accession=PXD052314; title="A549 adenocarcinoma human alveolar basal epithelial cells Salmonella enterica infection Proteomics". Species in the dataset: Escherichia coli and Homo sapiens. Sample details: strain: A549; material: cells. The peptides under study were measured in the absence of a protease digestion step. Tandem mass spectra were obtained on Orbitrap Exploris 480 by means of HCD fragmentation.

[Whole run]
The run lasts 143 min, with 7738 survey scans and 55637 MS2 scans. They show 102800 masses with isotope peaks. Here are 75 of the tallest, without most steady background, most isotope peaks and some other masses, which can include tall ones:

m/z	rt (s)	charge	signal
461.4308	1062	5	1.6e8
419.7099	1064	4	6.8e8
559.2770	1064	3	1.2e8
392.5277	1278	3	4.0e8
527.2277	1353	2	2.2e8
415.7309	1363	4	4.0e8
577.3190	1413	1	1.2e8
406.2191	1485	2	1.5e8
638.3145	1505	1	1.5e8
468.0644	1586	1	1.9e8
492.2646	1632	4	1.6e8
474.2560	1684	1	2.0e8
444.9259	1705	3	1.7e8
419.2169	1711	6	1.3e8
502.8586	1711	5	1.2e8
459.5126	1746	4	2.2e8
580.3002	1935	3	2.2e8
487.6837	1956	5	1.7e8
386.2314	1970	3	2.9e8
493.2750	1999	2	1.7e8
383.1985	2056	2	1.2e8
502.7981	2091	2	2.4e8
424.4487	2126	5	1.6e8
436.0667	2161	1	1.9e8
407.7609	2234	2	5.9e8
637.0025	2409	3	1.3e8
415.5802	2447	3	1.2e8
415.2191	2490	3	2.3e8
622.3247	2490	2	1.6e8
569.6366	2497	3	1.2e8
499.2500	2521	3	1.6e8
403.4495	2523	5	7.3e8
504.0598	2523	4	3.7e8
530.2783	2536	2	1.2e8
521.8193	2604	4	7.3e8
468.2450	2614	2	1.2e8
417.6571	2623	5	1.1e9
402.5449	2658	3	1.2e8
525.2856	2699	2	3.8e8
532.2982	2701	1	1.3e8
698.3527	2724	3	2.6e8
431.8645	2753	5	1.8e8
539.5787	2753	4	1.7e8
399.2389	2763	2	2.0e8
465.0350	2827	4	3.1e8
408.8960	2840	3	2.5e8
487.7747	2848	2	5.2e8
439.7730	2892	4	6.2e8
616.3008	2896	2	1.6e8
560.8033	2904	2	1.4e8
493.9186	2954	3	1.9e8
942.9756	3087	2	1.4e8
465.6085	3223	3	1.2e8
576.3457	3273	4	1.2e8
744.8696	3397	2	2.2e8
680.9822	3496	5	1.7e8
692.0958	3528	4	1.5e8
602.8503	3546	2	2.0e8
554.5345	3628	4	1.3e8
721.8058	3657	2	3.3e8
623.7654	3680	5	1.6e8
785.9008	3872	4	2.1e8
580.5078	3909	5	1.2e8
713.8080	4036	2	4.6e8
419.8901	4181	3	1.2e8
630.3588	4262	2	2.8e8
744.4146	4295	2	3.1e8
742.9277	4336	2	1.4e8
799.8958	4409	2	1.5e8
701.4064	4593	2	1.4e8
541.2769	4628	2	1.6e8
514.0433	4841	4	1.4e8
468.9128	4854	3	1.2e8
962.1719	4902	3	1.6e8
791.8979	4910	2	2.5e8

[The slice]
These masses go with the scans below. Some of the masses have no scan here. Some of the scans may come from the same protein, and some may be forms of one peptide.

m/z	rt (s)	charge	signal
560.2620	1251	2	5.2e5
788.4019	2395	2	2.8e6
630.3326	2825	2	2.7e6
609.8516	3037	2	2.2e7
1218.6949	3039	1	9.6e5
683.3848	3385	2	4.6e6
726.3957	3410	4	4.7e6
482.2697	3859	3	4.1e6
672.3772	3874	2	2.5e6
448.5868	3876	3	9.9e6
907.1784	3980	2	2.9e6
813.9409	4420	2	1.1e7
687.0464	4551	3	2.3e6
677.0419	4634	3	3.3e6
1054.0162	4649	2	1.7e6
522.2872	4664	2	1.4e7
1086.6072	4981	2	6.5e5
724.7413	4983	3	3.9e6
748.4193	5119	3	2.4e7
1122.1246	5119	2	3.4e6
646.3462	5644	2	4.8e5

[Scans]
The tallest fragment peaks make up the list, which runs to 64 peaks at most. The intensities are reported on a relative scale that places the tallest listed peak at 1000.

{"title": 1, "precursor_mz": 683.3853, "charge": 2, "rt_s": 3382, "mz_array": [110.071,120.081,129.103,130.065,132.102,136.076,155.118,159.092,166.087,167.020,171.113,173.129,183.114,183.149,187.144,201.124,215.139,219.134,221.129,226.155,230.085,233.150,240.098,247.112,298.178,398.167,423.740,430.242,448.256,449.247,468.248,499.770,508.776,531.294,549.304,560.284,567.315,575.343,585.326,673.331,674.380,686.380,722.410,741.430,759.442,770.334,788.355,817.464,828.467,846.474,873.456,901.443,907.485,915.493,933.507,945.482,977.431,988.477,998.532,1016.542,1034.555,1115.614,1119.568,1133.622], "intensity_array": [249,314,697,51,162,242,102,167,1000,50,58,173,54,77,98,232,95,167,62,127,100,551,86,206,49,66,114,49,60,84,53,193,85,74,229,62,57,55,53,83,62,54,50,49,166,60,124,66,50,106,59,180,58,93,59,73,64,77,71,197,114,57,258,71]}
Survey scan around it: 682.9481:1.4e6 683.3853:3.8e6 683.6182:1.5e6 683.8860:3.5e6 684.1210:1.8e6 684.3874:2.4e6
Matched peaks: 120.081: imm F, 132.102: y1, 215.139: y2-18, 221.129: a2, 233.150: y2, 298.178: internal PLS, 423.740: b8^2+, 430.242: b4-18, 448.256: b4, 508.776: b10-18^2+, 531.294: b5-18, 549.304: b5, 567.315: b11^2+, 585.326: internal PLSSTV, 674.380: precursor-18^2+, 741.430: b7-18, 759.442: b7, 817.464: y8, 828.467: b8-18, 846.474: b8, 915.493: b9-18, 933.507: b9, 1016.542: b10-18, 1034.555: b10, 1115.614: b11-18, 1133.622: b11
Best hit: FTKATPLSSTVTL
P(correct): 0.99
Other contenders: none close
Source protein: Proliferating cell nuclear antigen (PCNA, P12004)

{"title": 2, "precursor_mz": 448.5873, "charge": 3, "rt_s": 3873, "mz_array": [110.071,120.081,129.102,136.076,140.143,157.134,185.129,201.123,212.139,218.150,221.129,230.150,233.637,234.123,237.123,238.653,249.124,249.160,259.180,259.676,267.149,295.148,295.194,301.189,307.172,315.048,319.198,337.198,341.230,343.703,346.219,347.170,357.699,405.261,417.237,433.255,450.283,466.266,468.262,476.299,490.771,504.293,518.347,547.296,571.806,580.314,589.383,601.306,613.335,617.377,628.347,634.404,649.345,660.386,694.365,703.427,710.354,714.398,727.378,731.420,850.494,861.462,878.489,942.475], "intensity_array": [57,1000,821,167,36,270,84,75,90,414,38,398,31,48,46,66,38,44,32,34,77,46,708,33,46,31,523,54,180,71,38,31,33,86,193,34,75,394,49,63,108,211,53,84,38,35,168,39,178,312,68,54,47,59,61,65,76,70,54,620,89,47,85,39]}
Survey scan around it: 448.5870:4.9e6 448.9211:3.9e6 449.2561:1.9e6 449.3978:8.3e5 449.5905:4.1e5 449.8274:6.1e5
Matched peaks: 120.081: imm F, 136.076: imm Y, 157.134: a2, 185.129: b2, 201.123: y2-17, 212.139: internal TK-18, 218.150: y2, 221.129: internal FT-28, 230.150: internal TK, 233.637: y4^2+, 249.124: internal FT, 301.189: y3-18, 307.172: y5^2+, 319.198: y3, 341.230: b3, 357.699: b6-17^2+, 433.255: internal LRY, 466.266: y4, 476.299: a4, 504.293: b4, 547.296: internal RYLN, 571.806: y9-17^2+, 580.314: y9^2+, 589.383: a5, 613.335: y5, 617.377: b5, 628.347: y10-17^2+, 703.427: a6, 710.354: y6-17, 714.398: b6-17, 727.378: y6, 731.420: b6, 850.494: a7, 861.462: b7-17, 878.489: b7
Best hit: ALRYLNFFTKA
P(correct): 0.99
Other contenders: none close
Source protein: Proliferating cell nuclear antigen (PCNA, P12004)

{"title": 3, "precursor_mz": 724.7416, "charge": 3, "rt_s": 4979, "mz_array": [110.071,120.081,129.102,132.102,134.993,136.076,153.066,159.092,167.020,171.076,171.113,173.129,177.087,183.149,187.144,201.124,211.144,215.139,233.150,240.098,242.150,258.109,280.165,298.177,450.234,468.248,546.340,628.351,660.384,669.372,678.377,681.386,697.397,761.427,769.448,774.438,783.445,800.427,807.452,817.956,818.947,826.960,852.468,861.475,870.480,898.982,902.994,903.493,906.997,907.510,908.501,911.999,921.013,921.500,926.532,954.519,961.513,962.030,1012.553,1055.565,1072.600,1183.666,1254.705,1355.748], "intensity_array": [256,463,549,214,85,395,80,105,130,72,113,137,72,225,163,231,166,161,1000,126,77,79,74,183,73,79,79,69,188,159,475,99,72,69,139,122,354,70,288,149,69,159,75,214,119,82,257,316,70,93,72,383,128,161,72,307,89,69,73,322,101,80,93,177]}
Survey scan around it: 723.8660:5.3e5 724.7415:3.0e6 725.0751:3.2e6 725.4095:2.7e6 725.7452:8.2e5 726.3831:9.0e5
Relative to scan 1, the neutral mass is about 806.45 Da heavier. The peaks in common include scan 1's y1 and y2. Shifted by that mass, divided by the ion's charge: that scan's b4 to 1254.705 (b10 here), b5 to 1355.748 (b11 here), b8^2+ to 826.960 (b14^2+ here).
Matched peaks: 120.081: imm F, 132.102: y1, 136.076: imm Y, 173.129: internal LS-28, 183.149: internal PL-28, 201.124: internal LS, 211.144: internal PL, 215.139: y2-18, 233.150: y2, 280.165: internal PLS-18, 298.177: internal PLS, 546.340: b4, 660.384: b5, 669.372: b11-18^2+, 678.377: b11^2+, 774.438: b13-18^2+, 783.445: b13^2+, 807.452: b6, 817.956: b14-18^2+, 826.960: b14^2+, 861.475: b15-18^2+, 870.480: b15^2+, 911.999: b16-18^2+, 954.519: b7, 962.030: b17-17^2+, 1012.553: b18-17^2+, 1055.565: b8, 1183.666: b9, 1254.705: b10, 1355.748: b11
Best hit: LRYLNFFTKATPLSSTVTL
P(correct): 0.99
Other contenders: none close
Source protein: Proliferating cell nuclear antigen (PCNA, P12004)

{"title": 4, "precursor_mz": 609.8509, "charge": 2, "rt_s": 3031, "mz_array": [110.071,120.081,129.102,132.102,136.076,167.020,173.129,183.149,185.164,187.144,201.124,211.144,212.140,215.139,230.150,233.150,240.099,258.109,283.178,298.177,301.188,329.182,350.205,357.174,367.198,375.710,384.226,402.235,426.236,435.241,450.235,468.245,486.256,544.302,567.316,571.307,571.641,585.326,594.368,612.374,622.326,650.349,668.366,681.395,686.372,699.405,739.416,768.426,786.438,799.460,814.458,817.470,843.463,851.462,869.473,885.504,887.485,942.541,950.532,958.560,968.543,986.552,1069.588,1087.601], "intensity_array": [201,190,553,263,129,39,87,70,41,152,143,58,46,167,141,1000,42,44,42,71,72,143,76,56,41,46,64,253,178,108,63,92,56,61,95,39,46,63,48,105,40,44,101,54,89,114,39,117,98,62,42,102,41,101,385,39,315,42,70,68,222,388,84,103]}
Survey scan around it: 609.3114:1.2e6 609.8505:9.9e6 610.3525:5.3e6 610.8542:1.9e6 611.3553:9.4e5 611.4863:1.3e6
Against scan 1, the neutral mass is about 147.07 Da lighter. The peaks in common include that scan's y1, y2 and y8. Moved by the same mass, divided by the ion's charge: scan 1's b4 to 301.188 (b3 here), b5 to 402.235 (b4 here), b7 to 612.374 (b6 here), b8 to 699.405 (b7 here), b8^2+ to 350.205 (b7^2+ here).
Matched peaks: 132.102: y1, 173.129: internal LS-28, 183.149: internal PL-28, 201.124: internal LS, 211.144: internal PL, 212.140: b2-18, 215.139: y2-18, 230.150: b2, 233.150: y2, 283.178: b3-18, 298.177: b6-17^2+, 301.188: b3, 350.205: b7^2+, 384.226: b4-18, 402.235: b4, 435.241: b9-18^2+, 486.256: internal PLSST, 544.302: b11^2+, 585.326: internal PLSSTV, 612.374: b6, 681.395: b7-18, 699.405: b7, 768.426: b8-18, 786.438: b8, 799.460: y8-18, 817.470: y8, 869.473: b9-18, 887.485: b9, 958.560: a10, 968.543: b10-18, 986.552: b10, 1069.588: b11-18, 1087.601: b11
Best hit: TKATPLSSTVTL
P(correct): 0.99
Other contenders: none close
Source protein: Proliferating cell nuclear antigen (PCNA, P12004)

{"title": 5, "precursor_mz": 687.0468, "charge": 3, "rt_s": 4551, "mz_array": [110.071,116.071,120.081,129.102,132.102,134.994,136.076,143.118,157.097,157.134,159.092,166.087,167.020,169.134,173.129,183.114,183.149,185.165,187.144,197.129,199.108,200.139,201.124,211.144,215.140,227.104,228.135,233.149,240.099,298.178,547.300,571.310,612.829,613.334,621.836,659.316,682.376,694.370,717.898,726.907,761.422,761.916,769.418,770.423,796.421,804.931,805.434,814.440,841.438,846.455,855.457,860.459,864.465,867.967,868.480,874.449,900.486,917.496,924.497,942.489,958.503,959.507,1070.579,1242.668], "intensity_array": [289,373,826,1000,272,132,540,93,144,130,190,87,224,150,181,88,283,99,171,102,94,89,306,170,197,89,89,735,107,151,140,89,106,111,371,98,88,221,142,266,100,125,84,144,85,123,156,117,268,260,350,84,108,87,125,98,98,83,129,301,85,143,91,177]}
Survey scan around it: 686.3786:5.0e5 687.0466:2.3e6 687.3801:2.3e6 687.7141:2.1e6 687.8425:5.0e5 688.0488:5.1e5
Relative to scan 3, the neutral mass is about 113.08 Da lighter. Recurring here: scan 3's y1 and y2. Moved by the same mass: scan 3's b5 to 547.300 (b4 here), b6 to 694.370 (b5 here), b7 to 841.438 (b6 here), b8 to 942.489 (b7 here), b9 to 1070.579 (b8 here).
Matched peaks: 120.081: imm F, 132.102: y1, 136.076: imm Y, 173.129: internal LS-28, 183.114: internal LS-18, 183.149: internal PL-28, 199.108: internal TP, 200.139: internal KA, 201.124: internal LS, 211.144: internal PL, 215.140: y2-18, 228.135: internal LN, 233.149: y2, 298.178: internal PLS, 547.300: b4, 571.310: b9^2+, 612.829: b10-18^2+, 613.334: b10-18^2+ isotope, 621.836: b10^2+, 694.370: b5, 717.898: b12-18^2+, 726.907: b12^2+, 761.422: b13-18^2+, 761.916: b13-17^2+, 770.423: b13^2+, 804.931: b14-18^2+, 805.434: b14-17^2+, 841.438: b6, 855.457: b15-18^2+, 864.465: b15^2+, 942.489: b7, 1070.579: b8, 1242.668: b10
Best hit: RYLNFFTKATPLSSTVTL
P(correct): 0.99
Other contenders: none close
Source protein: Proliferating cell nuclear antigen (PCNA, P12004)

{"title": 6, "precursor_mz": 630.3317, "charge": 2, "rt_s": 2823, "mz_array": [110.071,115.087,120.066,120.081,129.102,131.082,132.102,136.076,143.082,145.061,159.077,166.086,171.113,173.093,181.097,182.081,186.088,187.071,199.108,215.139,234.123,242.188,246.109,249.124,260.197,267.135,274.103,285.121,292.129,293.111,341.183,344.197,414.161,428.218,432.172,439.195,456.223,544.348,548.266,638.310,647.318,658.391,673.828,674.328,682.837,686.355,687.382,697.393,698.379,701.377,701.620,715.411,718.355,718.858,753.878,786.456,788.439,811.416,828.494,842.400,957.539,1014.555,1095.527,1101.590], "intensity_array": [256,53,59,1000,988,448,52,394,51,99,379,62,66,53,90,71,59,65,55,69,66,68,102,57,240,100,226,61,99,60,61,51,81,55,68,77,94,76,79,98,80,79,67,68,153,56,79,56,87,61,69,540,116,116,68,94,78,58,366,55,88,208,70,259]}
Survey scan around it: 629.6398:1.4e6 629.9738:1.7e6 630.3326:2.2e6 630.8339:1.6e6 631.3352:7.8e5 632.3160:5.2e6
Matched peaks: 131.082: a2, 132.102: y1, 159.077: b2, 242.188: y2-18, 246.109: b3, 260.197: y2, 274.103: internal SGE, 285.121: b4-18, 414.161: b5-18, 432.172: b5, 544.348: y5, 658.391: y6, 698.379: y7-17, 715.411: y7, 828.494: y8, 957.539: y9, 1014.555: y10, 1101.590: y11
Best hit: SASGELGNGNIKL
P(correct): 0.99
Other contenders: none close
Source protein: Proliferating cell nuclear antigen (PCNA, P12004)

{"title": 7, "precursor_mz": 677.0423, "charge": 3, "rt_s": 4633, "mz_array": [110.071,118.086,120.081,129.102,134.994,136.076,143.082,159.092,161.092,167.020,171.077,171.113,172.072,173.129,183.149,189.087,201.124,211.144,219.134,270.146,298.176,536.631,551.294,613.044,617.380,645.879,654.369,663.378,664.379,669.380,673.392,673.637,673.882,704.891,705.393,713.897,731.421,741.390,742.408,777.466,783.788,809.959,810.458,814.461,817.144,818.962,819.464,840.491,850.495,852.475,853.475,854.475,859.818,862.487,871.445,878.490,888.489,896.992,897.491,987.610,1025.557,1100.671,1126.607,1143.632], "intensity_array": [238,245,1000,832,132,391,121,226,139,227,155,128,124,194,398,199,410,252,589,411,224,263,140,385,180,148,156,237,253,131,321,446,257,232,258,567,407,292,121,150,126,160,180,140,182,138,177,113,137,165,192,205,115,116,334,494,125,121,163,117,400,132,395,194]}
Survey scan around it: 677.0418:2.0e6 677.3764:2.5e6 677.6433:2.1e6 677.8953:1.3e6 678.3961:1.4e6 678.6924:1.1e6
Against scan 2, the neutral mass is about 685.36 Da heavier. The peaks in common include that scan's b5, b6 and b7.
Matched peaks: 118.086: y1, 120.081: imm F, 136.076: imm Y, 161.092: internal ST-28, 171.077: internal ST-18, 183.149: internal PL-28, 189.087: internal ST, 201.124: y2-18, 211.144: internal PL, 219.134: y2, 270.146: internal ATP, 298.176: internal PLS, 617.380: b5, 654.369: b11-18^2+, 663.378: b11^2+, 704.891: b12-18^2+, 705.393: b12-18^2+ isotope, 713.897: b12^2+, 731.421: b6, 809.959: b14-18^2+, 810.458: b14-17^2+, 818.962: b14^2+, 819.464: b14^2+ isotope, 850.495: a7, 853.475: b15-18^2+, 862.487: b15^2+, 878.490: b7, 896.992: b16-18^2+, 897.491: b16-17^2+, 1025.557: b8, 1126.607: b9
Best hit: ALRYLNFFTKATPLSSTV
P(correct): 0.99
Other contenders: none close
Source protein: Proliferating cell nuclear antigen (PCNA, P12004)

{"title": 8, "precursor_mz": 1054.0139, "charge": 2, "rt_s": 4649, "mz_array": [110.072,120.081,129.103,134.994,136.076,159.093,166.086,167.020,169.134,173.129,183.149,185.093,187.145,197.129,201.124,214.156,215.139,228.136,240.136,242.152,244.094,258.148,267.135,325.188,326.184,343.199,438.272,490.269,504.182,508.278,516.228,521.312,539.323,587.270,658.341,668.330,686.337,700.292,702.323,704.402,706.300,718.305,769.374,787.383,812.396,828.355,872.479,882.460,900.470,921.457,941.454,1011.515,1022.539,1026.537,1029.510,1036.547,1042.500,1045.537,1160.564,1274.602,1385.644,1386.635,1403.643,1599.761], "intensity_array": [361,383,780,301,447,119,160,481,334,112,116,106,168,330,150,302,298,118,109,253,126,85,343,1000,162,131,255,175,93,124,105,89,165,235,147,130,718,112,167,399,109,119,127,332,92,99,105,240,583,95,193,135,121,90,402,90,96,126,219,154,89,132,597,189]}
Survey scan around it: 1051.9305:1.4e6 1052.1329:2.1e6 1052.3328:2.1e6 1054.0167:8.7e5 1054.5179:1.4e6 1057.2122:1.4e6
Matched peaks: 120.081: imm F, 166.086: y1, 169.134: internal PV-28, 173.129: internal VT-28, 187.145: internal TI-28, 197.129: internal PV, 201.124: internal VT, 214.156: internal QL-28, 215.139: internal TI, 228.136: internal VQ, 240.136: b2-18, 242.152: internal QL, 244.094: internal NE, 258.148: b2, 267.135: y2, 325.188: internal PVQ, 343.199: internal QLT, 438.272: internal PVQL, 490.269: y4-18, 508.278: y4, 516.228: b4, 539.323: internal PVQLT, 587.270: b5, 658.341: a6, 668.330: b6-18, 686.337: b6, 702.323: b12^2+, 704.402: y6, 769.374: b7-18, 787.383: b7, 872.479: a8, 882.460: b8-18, 900.470: b8, 1011.515: b9-18, 1029.510: b9, 1160.564: b10, 1274.602: b11, 1385.644: b12-18, 1403.643: b12, 1599.761: b14
Best hit: KEEEAVTIEMNEPVQLTF
P(correct): 0.99
Other contenders: none close
Source protein: Proliferating cell nuclear antigen (PCNA, P12004)

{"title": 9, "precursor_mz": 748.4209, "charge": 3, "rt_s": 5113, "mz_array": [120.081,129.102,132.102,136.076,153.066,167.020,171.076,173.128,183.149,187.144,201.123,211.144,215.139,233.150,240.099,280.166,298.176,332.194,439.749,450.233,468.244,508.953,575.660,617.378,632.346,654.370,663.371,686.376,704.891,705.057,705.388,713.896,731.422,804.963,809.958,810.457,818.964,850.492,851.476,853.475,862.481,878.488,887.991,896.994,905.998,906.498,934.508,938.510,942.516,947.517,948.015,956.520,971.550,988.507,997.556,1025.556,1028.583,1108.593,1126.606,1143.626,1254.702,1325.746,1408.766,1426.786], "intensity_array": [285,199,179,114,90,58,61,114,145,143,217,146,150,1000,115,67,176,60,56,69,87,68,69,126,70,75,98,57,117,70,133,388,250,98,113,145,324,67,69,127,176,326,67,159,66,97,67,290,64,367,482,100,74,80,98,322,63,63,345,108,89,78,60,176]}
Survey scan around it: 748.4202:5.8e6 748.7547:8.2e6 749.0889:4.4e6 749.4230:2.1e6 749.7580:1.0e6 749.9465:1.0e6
Against scan 3, the neutral mass is about 71.04 Da heavier. Shared peaks include scan 3's y1 and y2. Shifted by that mass: that scan's b4 to 617.378 (b5 here), b5 to 731.422 (b6 here), b6 to 878.488 (b7 here), b7 to 1025.556 (b8 here), b8 to 1126.606 (b9 here).
Matched peaks: 120.081: imm F, 132.102: y1, 136.076: imm Y, 173.128: internal LS-28, 183.149: internal PL-28, 201.123: internal LS, 211.144: internal PL, 215.139: y2-18, 233.150: y2, 280.166: internal PLS-18, 298.176: internal PLS, 439.749: b7^2+, 617.378: b5, 654.370: b11-18^2+, 663.371: b11^2+, 704.891: b12-18^2+, 705.388: b12-17^2+, 713.896: b12^2+, 731.422: b6, 809.958: b14-18^2+, 810.457: b14-17^2+, 818.964: b14^2+, 850.492: a7, 853.475: b15-18^2+, 862.481: b15^2+, 878.488: b7, 896.994: b16-18^2+, 905.998: b16^2+, 906.498: b16^2+ isotope, 947.517: b17-18^2+, 948.015: b17-17^2+, 956.520: b17^2+, 971.550: y10-18, 997.556: a8, 1025.556: b8, 1108.593: b9-18, 1126.606: b9, 1254.702: b10, 1325.746: b11, 1408.766: b12-18, 1426.786: b12
Best hit: ALRYLNFFTKATPLSSTVTL
P(correct): 0.99
Other contenders: none close
Source protein: Proliferating cell nuclear antigen (PCNA, P12004)

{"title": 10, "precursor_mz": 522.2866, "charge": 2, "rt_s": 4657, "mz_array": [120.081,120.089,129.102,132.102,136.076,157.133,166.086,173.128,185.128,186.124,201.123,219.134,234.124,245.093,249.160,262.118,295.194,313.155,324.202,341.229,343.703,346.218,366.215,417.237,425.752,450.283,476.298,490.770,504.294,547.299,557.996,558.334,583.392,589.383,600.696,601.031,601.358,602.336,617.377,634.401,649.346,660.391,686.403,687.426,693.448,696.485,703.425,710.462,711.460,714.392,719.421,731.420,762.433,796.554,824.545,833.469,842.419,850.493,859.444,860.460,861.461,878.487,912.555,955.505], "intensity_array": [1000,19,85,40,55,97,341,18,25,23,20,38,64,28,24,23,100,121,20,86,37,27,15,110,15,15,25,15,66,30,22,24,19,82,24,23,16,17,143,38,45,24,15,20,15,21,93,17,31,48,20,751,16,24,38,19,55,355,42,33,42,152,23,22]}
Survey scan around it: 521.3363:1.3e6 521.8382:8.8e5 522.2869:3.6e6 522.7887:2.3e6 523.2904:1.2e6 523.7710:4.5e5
Compared with scan 2, this peptide measures about 300.18 Da lighter. The peaks in common include that scan's b2, b3, b4, b5, b6 and b7. Shifted by that mass: that scan's y4 to 166.086 (y1 here), y5 to 313.155 (y2 here).
Matched peaks: 120.081: imm F, 136.076: imm Y, 157.133: a2, 166.086: y1, 185.128: b2, 234.124: internal NF-28, 262.118: internal NF, 313.155: y2, 324.202: b3-17, 341.229: b3, 366.215: b6^2+, 476.298: a4, 504.294: b4, 547.299: internal RYLN, 589.383: a5, 617.377: b5, 703.425: a6, 714.392: b6-17, 731.420: b6, 842.419: y6-17, 850.493: a7, 859.444: y6, 861.461: b7-17, 878.487: b7, 955.505: y7-17
Best hit: ALRYLNFF
P(correct): 0.99
Other contenders: none close
Source protein: Proliferating cell nuclear antigen (PCNA, P12004)

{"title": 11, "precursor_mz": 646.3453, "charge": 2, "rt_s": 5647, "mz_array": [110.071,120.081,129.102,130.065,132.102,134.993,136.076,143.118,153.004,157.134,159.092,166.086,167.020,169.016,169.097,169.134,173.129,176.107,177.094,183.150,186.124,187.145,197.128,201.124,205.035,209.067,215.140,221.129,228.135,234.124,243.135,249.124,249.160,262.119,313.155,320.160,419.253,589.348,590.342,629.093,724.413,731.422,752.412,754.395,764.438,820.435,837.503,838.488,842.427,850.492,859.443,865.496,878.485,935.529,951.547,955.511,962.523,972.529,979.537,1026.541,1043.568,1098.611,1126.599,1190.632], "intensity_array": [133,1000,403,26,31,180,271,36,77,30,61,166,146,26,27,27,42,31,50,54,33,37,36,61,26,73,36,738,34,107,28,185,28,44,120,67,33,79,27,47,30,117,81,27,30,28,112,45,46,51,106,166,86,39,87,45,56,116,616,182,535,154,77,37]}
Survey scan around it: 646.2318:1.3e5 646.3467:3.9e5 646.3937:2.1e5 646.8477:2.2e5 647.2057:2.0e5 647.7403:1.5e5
Against scan 10, the neutral mass is about 248.12 Da heavier. The peaks in common include that scan's y1, y2 and y6. Moved by the same mass: scan 10's b3 to 589.348 (b5 here), b4 to 752.412 (b6 here), b5 to 865.496 (b7 here), b6 to 979.537 (b8 here), b7 to 1126.599 (b9 here).
Matched peaks: 120.081: imm F, 136.076: imm Y, 166.086: y1, 221.129: a2, 228.135: internal LN, 234.124: internal NF-28, 249.124: b2, 262.119: internal NF, 313.155: y2, 320.160: b3, 589.348: b5, 724.413: a6, 752.412: b6, 837.503: a7, 842.427: y6-17, 859.443: y6, 865.496: b7, 951.547: a8, 955.511: y7-17, 972.529: y7, 979.537: b8, 1026.541: y8-17, 1043.568: y8, 1098.611: a9, 1126.599: b9, 1190.632: y9
Best hit: TFALRYLNFF
P(correct): 0.99
Other contenders: none close
Source protein: Proliferating cell nuclear antigen (PCNA, P12004)

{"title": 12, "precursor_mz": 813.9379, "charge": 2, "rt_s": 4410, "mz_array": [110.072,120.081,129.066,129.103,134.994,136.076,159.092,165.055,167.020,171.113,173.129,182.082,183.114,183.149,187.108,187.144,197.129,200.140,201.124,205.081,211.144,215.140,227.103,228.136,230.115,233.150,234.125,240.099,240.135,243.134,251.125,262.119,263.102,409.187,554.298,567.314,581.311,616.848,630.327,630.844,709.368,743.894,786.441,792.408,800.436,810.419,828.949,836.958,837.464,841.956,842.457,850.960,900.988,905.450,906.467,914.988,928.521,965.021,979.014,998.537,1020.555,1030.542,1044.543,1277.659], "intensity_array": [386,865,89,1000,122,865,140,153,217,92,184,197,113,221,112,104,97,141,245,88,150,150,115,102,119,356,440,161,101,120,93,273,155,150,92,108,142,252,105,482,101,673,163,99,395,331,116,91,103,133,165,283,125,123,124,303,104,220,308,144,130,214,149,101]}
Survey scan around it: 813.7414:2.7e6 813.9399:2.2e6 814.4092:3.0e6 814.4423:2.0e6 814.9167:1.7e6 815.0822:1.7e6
Relative to scan 1, the neutral mass is about 261.11 Da heavier. Shared peaks include that scan's y2. Shifted by that mass, divided by the ion's charge: scan 1's b4 to 709.368 (b6 here), b5 to 810.419 (b7 here), b7 to 1020.555 (b9 here), b8^2+ to 554.298 (b10^2+ here).
Matched peaks: 120.081: imm F, 215.140: y2-18, 233.150: y2, 234.125: a2, 262.119: b2, 409.187: b3, 554.298: b10^2+, 709.368: b6, 792.408: b7-18, 810.419: b7, 1020.555: b9, 1277.659: b12-18
Best hit: NFFTKATPLSSTVTL
P(correct): 0.99
Other contenders: none close
Source protein: Proliferating cell nuclear antigen (PCNA, P12004)

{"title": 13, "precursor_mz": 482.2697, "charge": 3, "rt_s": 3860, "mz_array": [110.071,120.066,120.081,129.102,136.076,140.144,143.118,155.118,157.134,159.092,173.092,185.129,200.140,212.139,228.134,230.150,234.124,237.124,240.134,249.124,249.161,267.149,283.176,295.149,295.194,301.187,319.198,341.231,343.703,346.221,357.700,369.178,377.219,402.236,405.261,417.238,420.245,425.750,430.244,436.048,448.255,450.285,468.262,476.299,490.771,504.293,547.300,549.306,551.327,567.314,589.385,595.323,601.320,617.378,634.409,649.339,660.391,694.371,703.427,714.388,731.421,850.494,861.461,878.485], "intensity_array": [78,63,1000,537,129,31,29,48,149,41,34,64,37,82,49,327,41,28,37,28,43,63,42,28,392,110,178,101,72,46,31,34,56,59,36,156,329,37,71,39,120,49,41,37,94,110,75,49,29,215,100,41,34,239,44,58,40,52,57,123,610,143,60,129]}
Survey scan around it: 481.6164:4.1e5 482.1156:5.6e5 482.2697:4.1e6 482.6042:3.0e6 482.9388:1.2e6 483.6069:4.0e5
Compared with scan 2, the neutral mass is about 101.05 Da heavier. Shared peaks include scan 2's b2, b3, b4, b5, b6 and b7. Shifted by that mass: scan 2's y2 to 319.198 (y3 here), y3 to 420.245 (y4 here), y4 to 567.314 (y5 here), y5 to 714.388 (y6 here).
Matched peaks: 120.066: y1, 120.081: imm F, 136.076: imm Y, 157.134: a2, 173.092: y2-18, 185.129: b2, 200.140: internal KA, 212.139: internal TK-18, 228.134: internal LN, 230.150: internal TK, 249.124: internal FT, 301.187: y3-18, 319.198: y3, 341.231: b3, 377.219: internal FTK, 402.236: y4-18, 420.245: y4, 448.255: internal FTKA, 476.299: a4, 504.293: b4, 547.300: internal RYLN, 549.306: y5-18, 567.314: y5, 589.385: a5, 617.378: b5, 703.427: a6, 714.388: y6, 731.421: b6, 850.494: a7, 861.461: b7-17, 878.485: b7
Best hit: ALRYLNFFTKAT
P(correct): 0.99
Other contenders: none close
Source protein: Proliferating cell nuclear antigen (PCNA, P12004)

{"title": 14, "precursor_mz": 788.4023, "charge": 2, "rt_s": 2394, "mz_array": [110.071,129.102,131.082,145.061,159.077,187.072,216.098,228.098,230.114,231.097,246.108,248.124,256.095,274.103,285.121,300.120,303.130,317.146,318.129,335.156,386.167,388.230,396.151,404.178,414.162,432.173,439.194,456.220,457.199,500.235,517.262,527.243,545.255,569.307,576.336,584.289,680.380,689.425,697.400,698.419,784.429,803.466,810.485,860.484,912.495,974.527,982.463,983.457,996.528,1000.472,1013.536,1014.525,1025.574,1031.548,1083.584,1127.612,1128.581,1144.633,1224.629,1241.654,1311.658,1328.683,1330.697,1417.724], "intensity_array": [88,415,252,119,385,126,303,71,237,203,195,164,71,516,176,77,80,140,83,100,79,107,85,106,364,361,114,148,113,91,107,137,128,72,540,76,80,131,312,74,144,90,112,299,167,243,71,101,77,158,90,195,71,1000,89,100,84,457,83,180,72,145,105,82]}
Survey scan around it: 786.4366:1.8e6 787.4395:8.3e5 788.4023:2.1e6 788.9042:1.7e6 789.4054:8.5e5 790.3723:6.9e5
Relative to scan 6, this peptide measures about 316.14 Da heavier. The peaks in common include scan 6's b2, b3 and b5. Moved by the same mass: that scan's y2 to 576.336 (y5 here), y5 to 860.484 (y8 here), y6 to 974.527 (y9 here), y7 to 1031.548 (y10 here), y8 to 1144.633 (y11 here).
Matched peaks: 131.082: a2, 145.061: internal SG, 159.077: b2, 187.072: internal GE, 216.098: internal SQ, 228.098: b3-18, 230.114: y2-18, 231.097: y2-17, 246.108: b3, 248.124: y2, 256.095: internal SGE-18, 274.103: internal SGE, 285.121: b4-18, 303.130: b4, 317.146: y3-18, 318.129: y3-17, 335.156: y3, 404.178: a5, 414.162: b5-18, 432.173: b5, 517.262: a6, 527.243: b6-18, 545.255: b6, 576.336: y5, 689.425: y6, 803.466: y7, 860.484: y8, 974.527: y9, 982.463: b11-18, 1000.472: b11, 1013.536: y10-18, 1014.525: y10-17, 1031.548: y10, 1127.612: y11-17, 1144.633: y11, 1224.629: b13-17, 1241.654: b13, 1311.658: b14-17, 1328.683: b14, 1330.697: y13, 1417.724: y14
Best hit: SASGELGNGNIKLSQT
P(correct): 0.99
Other contenders: none close
Source protein: Proliferating cell nuclear antigen (PCNA, P12004)

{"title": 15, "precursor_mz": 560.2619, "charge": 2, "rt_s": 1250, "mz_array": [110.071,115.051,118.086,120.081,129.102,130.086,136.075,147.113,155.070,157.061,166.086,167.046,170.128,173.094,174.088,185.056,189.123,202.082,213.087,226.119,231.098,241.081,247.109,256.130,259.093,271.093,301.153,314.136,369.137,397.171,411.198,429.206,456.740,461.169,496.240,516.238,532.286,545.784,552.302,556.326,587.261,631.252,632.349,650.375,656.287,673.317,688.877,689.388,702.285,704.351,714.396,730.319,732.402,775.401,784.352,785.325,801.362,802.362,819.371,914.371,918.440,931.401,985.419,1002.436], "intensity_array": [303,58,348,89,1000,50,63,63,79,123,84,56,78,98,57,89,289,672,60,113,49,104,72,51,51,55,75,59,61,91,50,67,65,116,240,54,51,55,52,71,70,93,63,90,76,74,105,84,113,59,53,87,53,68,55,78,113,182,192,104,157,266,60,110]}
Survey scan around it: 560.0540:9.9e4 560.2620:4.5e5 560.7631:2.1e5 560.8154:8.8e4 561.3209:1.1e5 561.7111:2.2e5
Matched peaks: 118.086: y1, 174.088: a2, 185.056: b2-17, 189.123: y2, 202.082: b2, 231.098: internal EE-28, 241.081: internal EE-18, 259.093: internal EE, 301.153: b3, 656.287: b6-17, 673.317: b6, 704.351: y6, 784.352: b7-18, 785.325: b7-17, 801.362: y7-18, 802.362: b7, 819.371: y7, 914.371: b8-17, 918.440: y8, 931.401: b8, 985.419: b9-17, 1002.436: b9
Best hit: SNVDKEEEAV
P(correct): 0.99
Other contenders: none close
Source protein: Proliferating cell nuclear antigen (PCNA, P12004)

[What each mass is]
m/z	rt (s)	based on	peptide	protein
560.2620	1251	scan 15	SNVDKEEEAV	PCNA
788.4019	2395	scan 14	SASGELGNGNIKLSQT	PCNA
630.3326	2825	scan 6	SASGELGNGNIKL	PCNA
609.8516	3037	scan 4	TKATPLSSTVTL	PCNA
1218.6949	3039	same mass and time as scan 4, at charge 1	TKATPLSSTVTL	PCNA
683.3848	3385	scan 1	FTKATPLSSTVTL	PCNA
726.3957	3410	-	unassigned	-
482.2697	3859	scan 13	ALRYLNFFTKAT	PCNA
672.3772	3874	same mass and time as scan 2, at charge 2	ALRYLNFFTKA	PCNA
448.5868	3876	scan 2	ALRYLNFFTKA	PCNA
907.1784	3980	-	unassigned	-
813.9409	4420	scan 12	NFFTKATPLSSTVTL	PCNA
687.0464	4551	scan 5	RYLNFFTKATPLSSTVTL	PCNA
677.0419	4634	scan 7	ALRYLNFFTKATPLSSTV	PCNA
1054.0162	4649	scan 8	KEEEAVTIEMNEPVQLTF	PCNA
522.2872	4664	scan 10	ALRYLNFF	PCNA
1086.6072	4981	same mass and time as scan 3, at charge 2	LRYLNFFTKATPLSSTVTL	PCNA
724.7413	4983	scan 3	LRYLNFFTKATPLSSTVTL	PCNA
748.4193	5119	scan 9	ALRYLNFFTKATPLSSTVTL	PCNA
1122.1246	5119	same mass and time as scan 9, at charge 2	ALRYLNFFTKATPLSSTVTL	PCNA
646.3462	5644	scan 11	TFALRYLNFF	PCNA

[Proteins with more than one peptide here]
- Scans 1, 2, 3, 4, 5, 6, 7, 8, 9, 10, 11, 12, 13, 14 and 15: 15 peptides of Proliferating cell nuclear antigen (PCNA, P12004). These scans cover residues 170-227 of its 261 residues.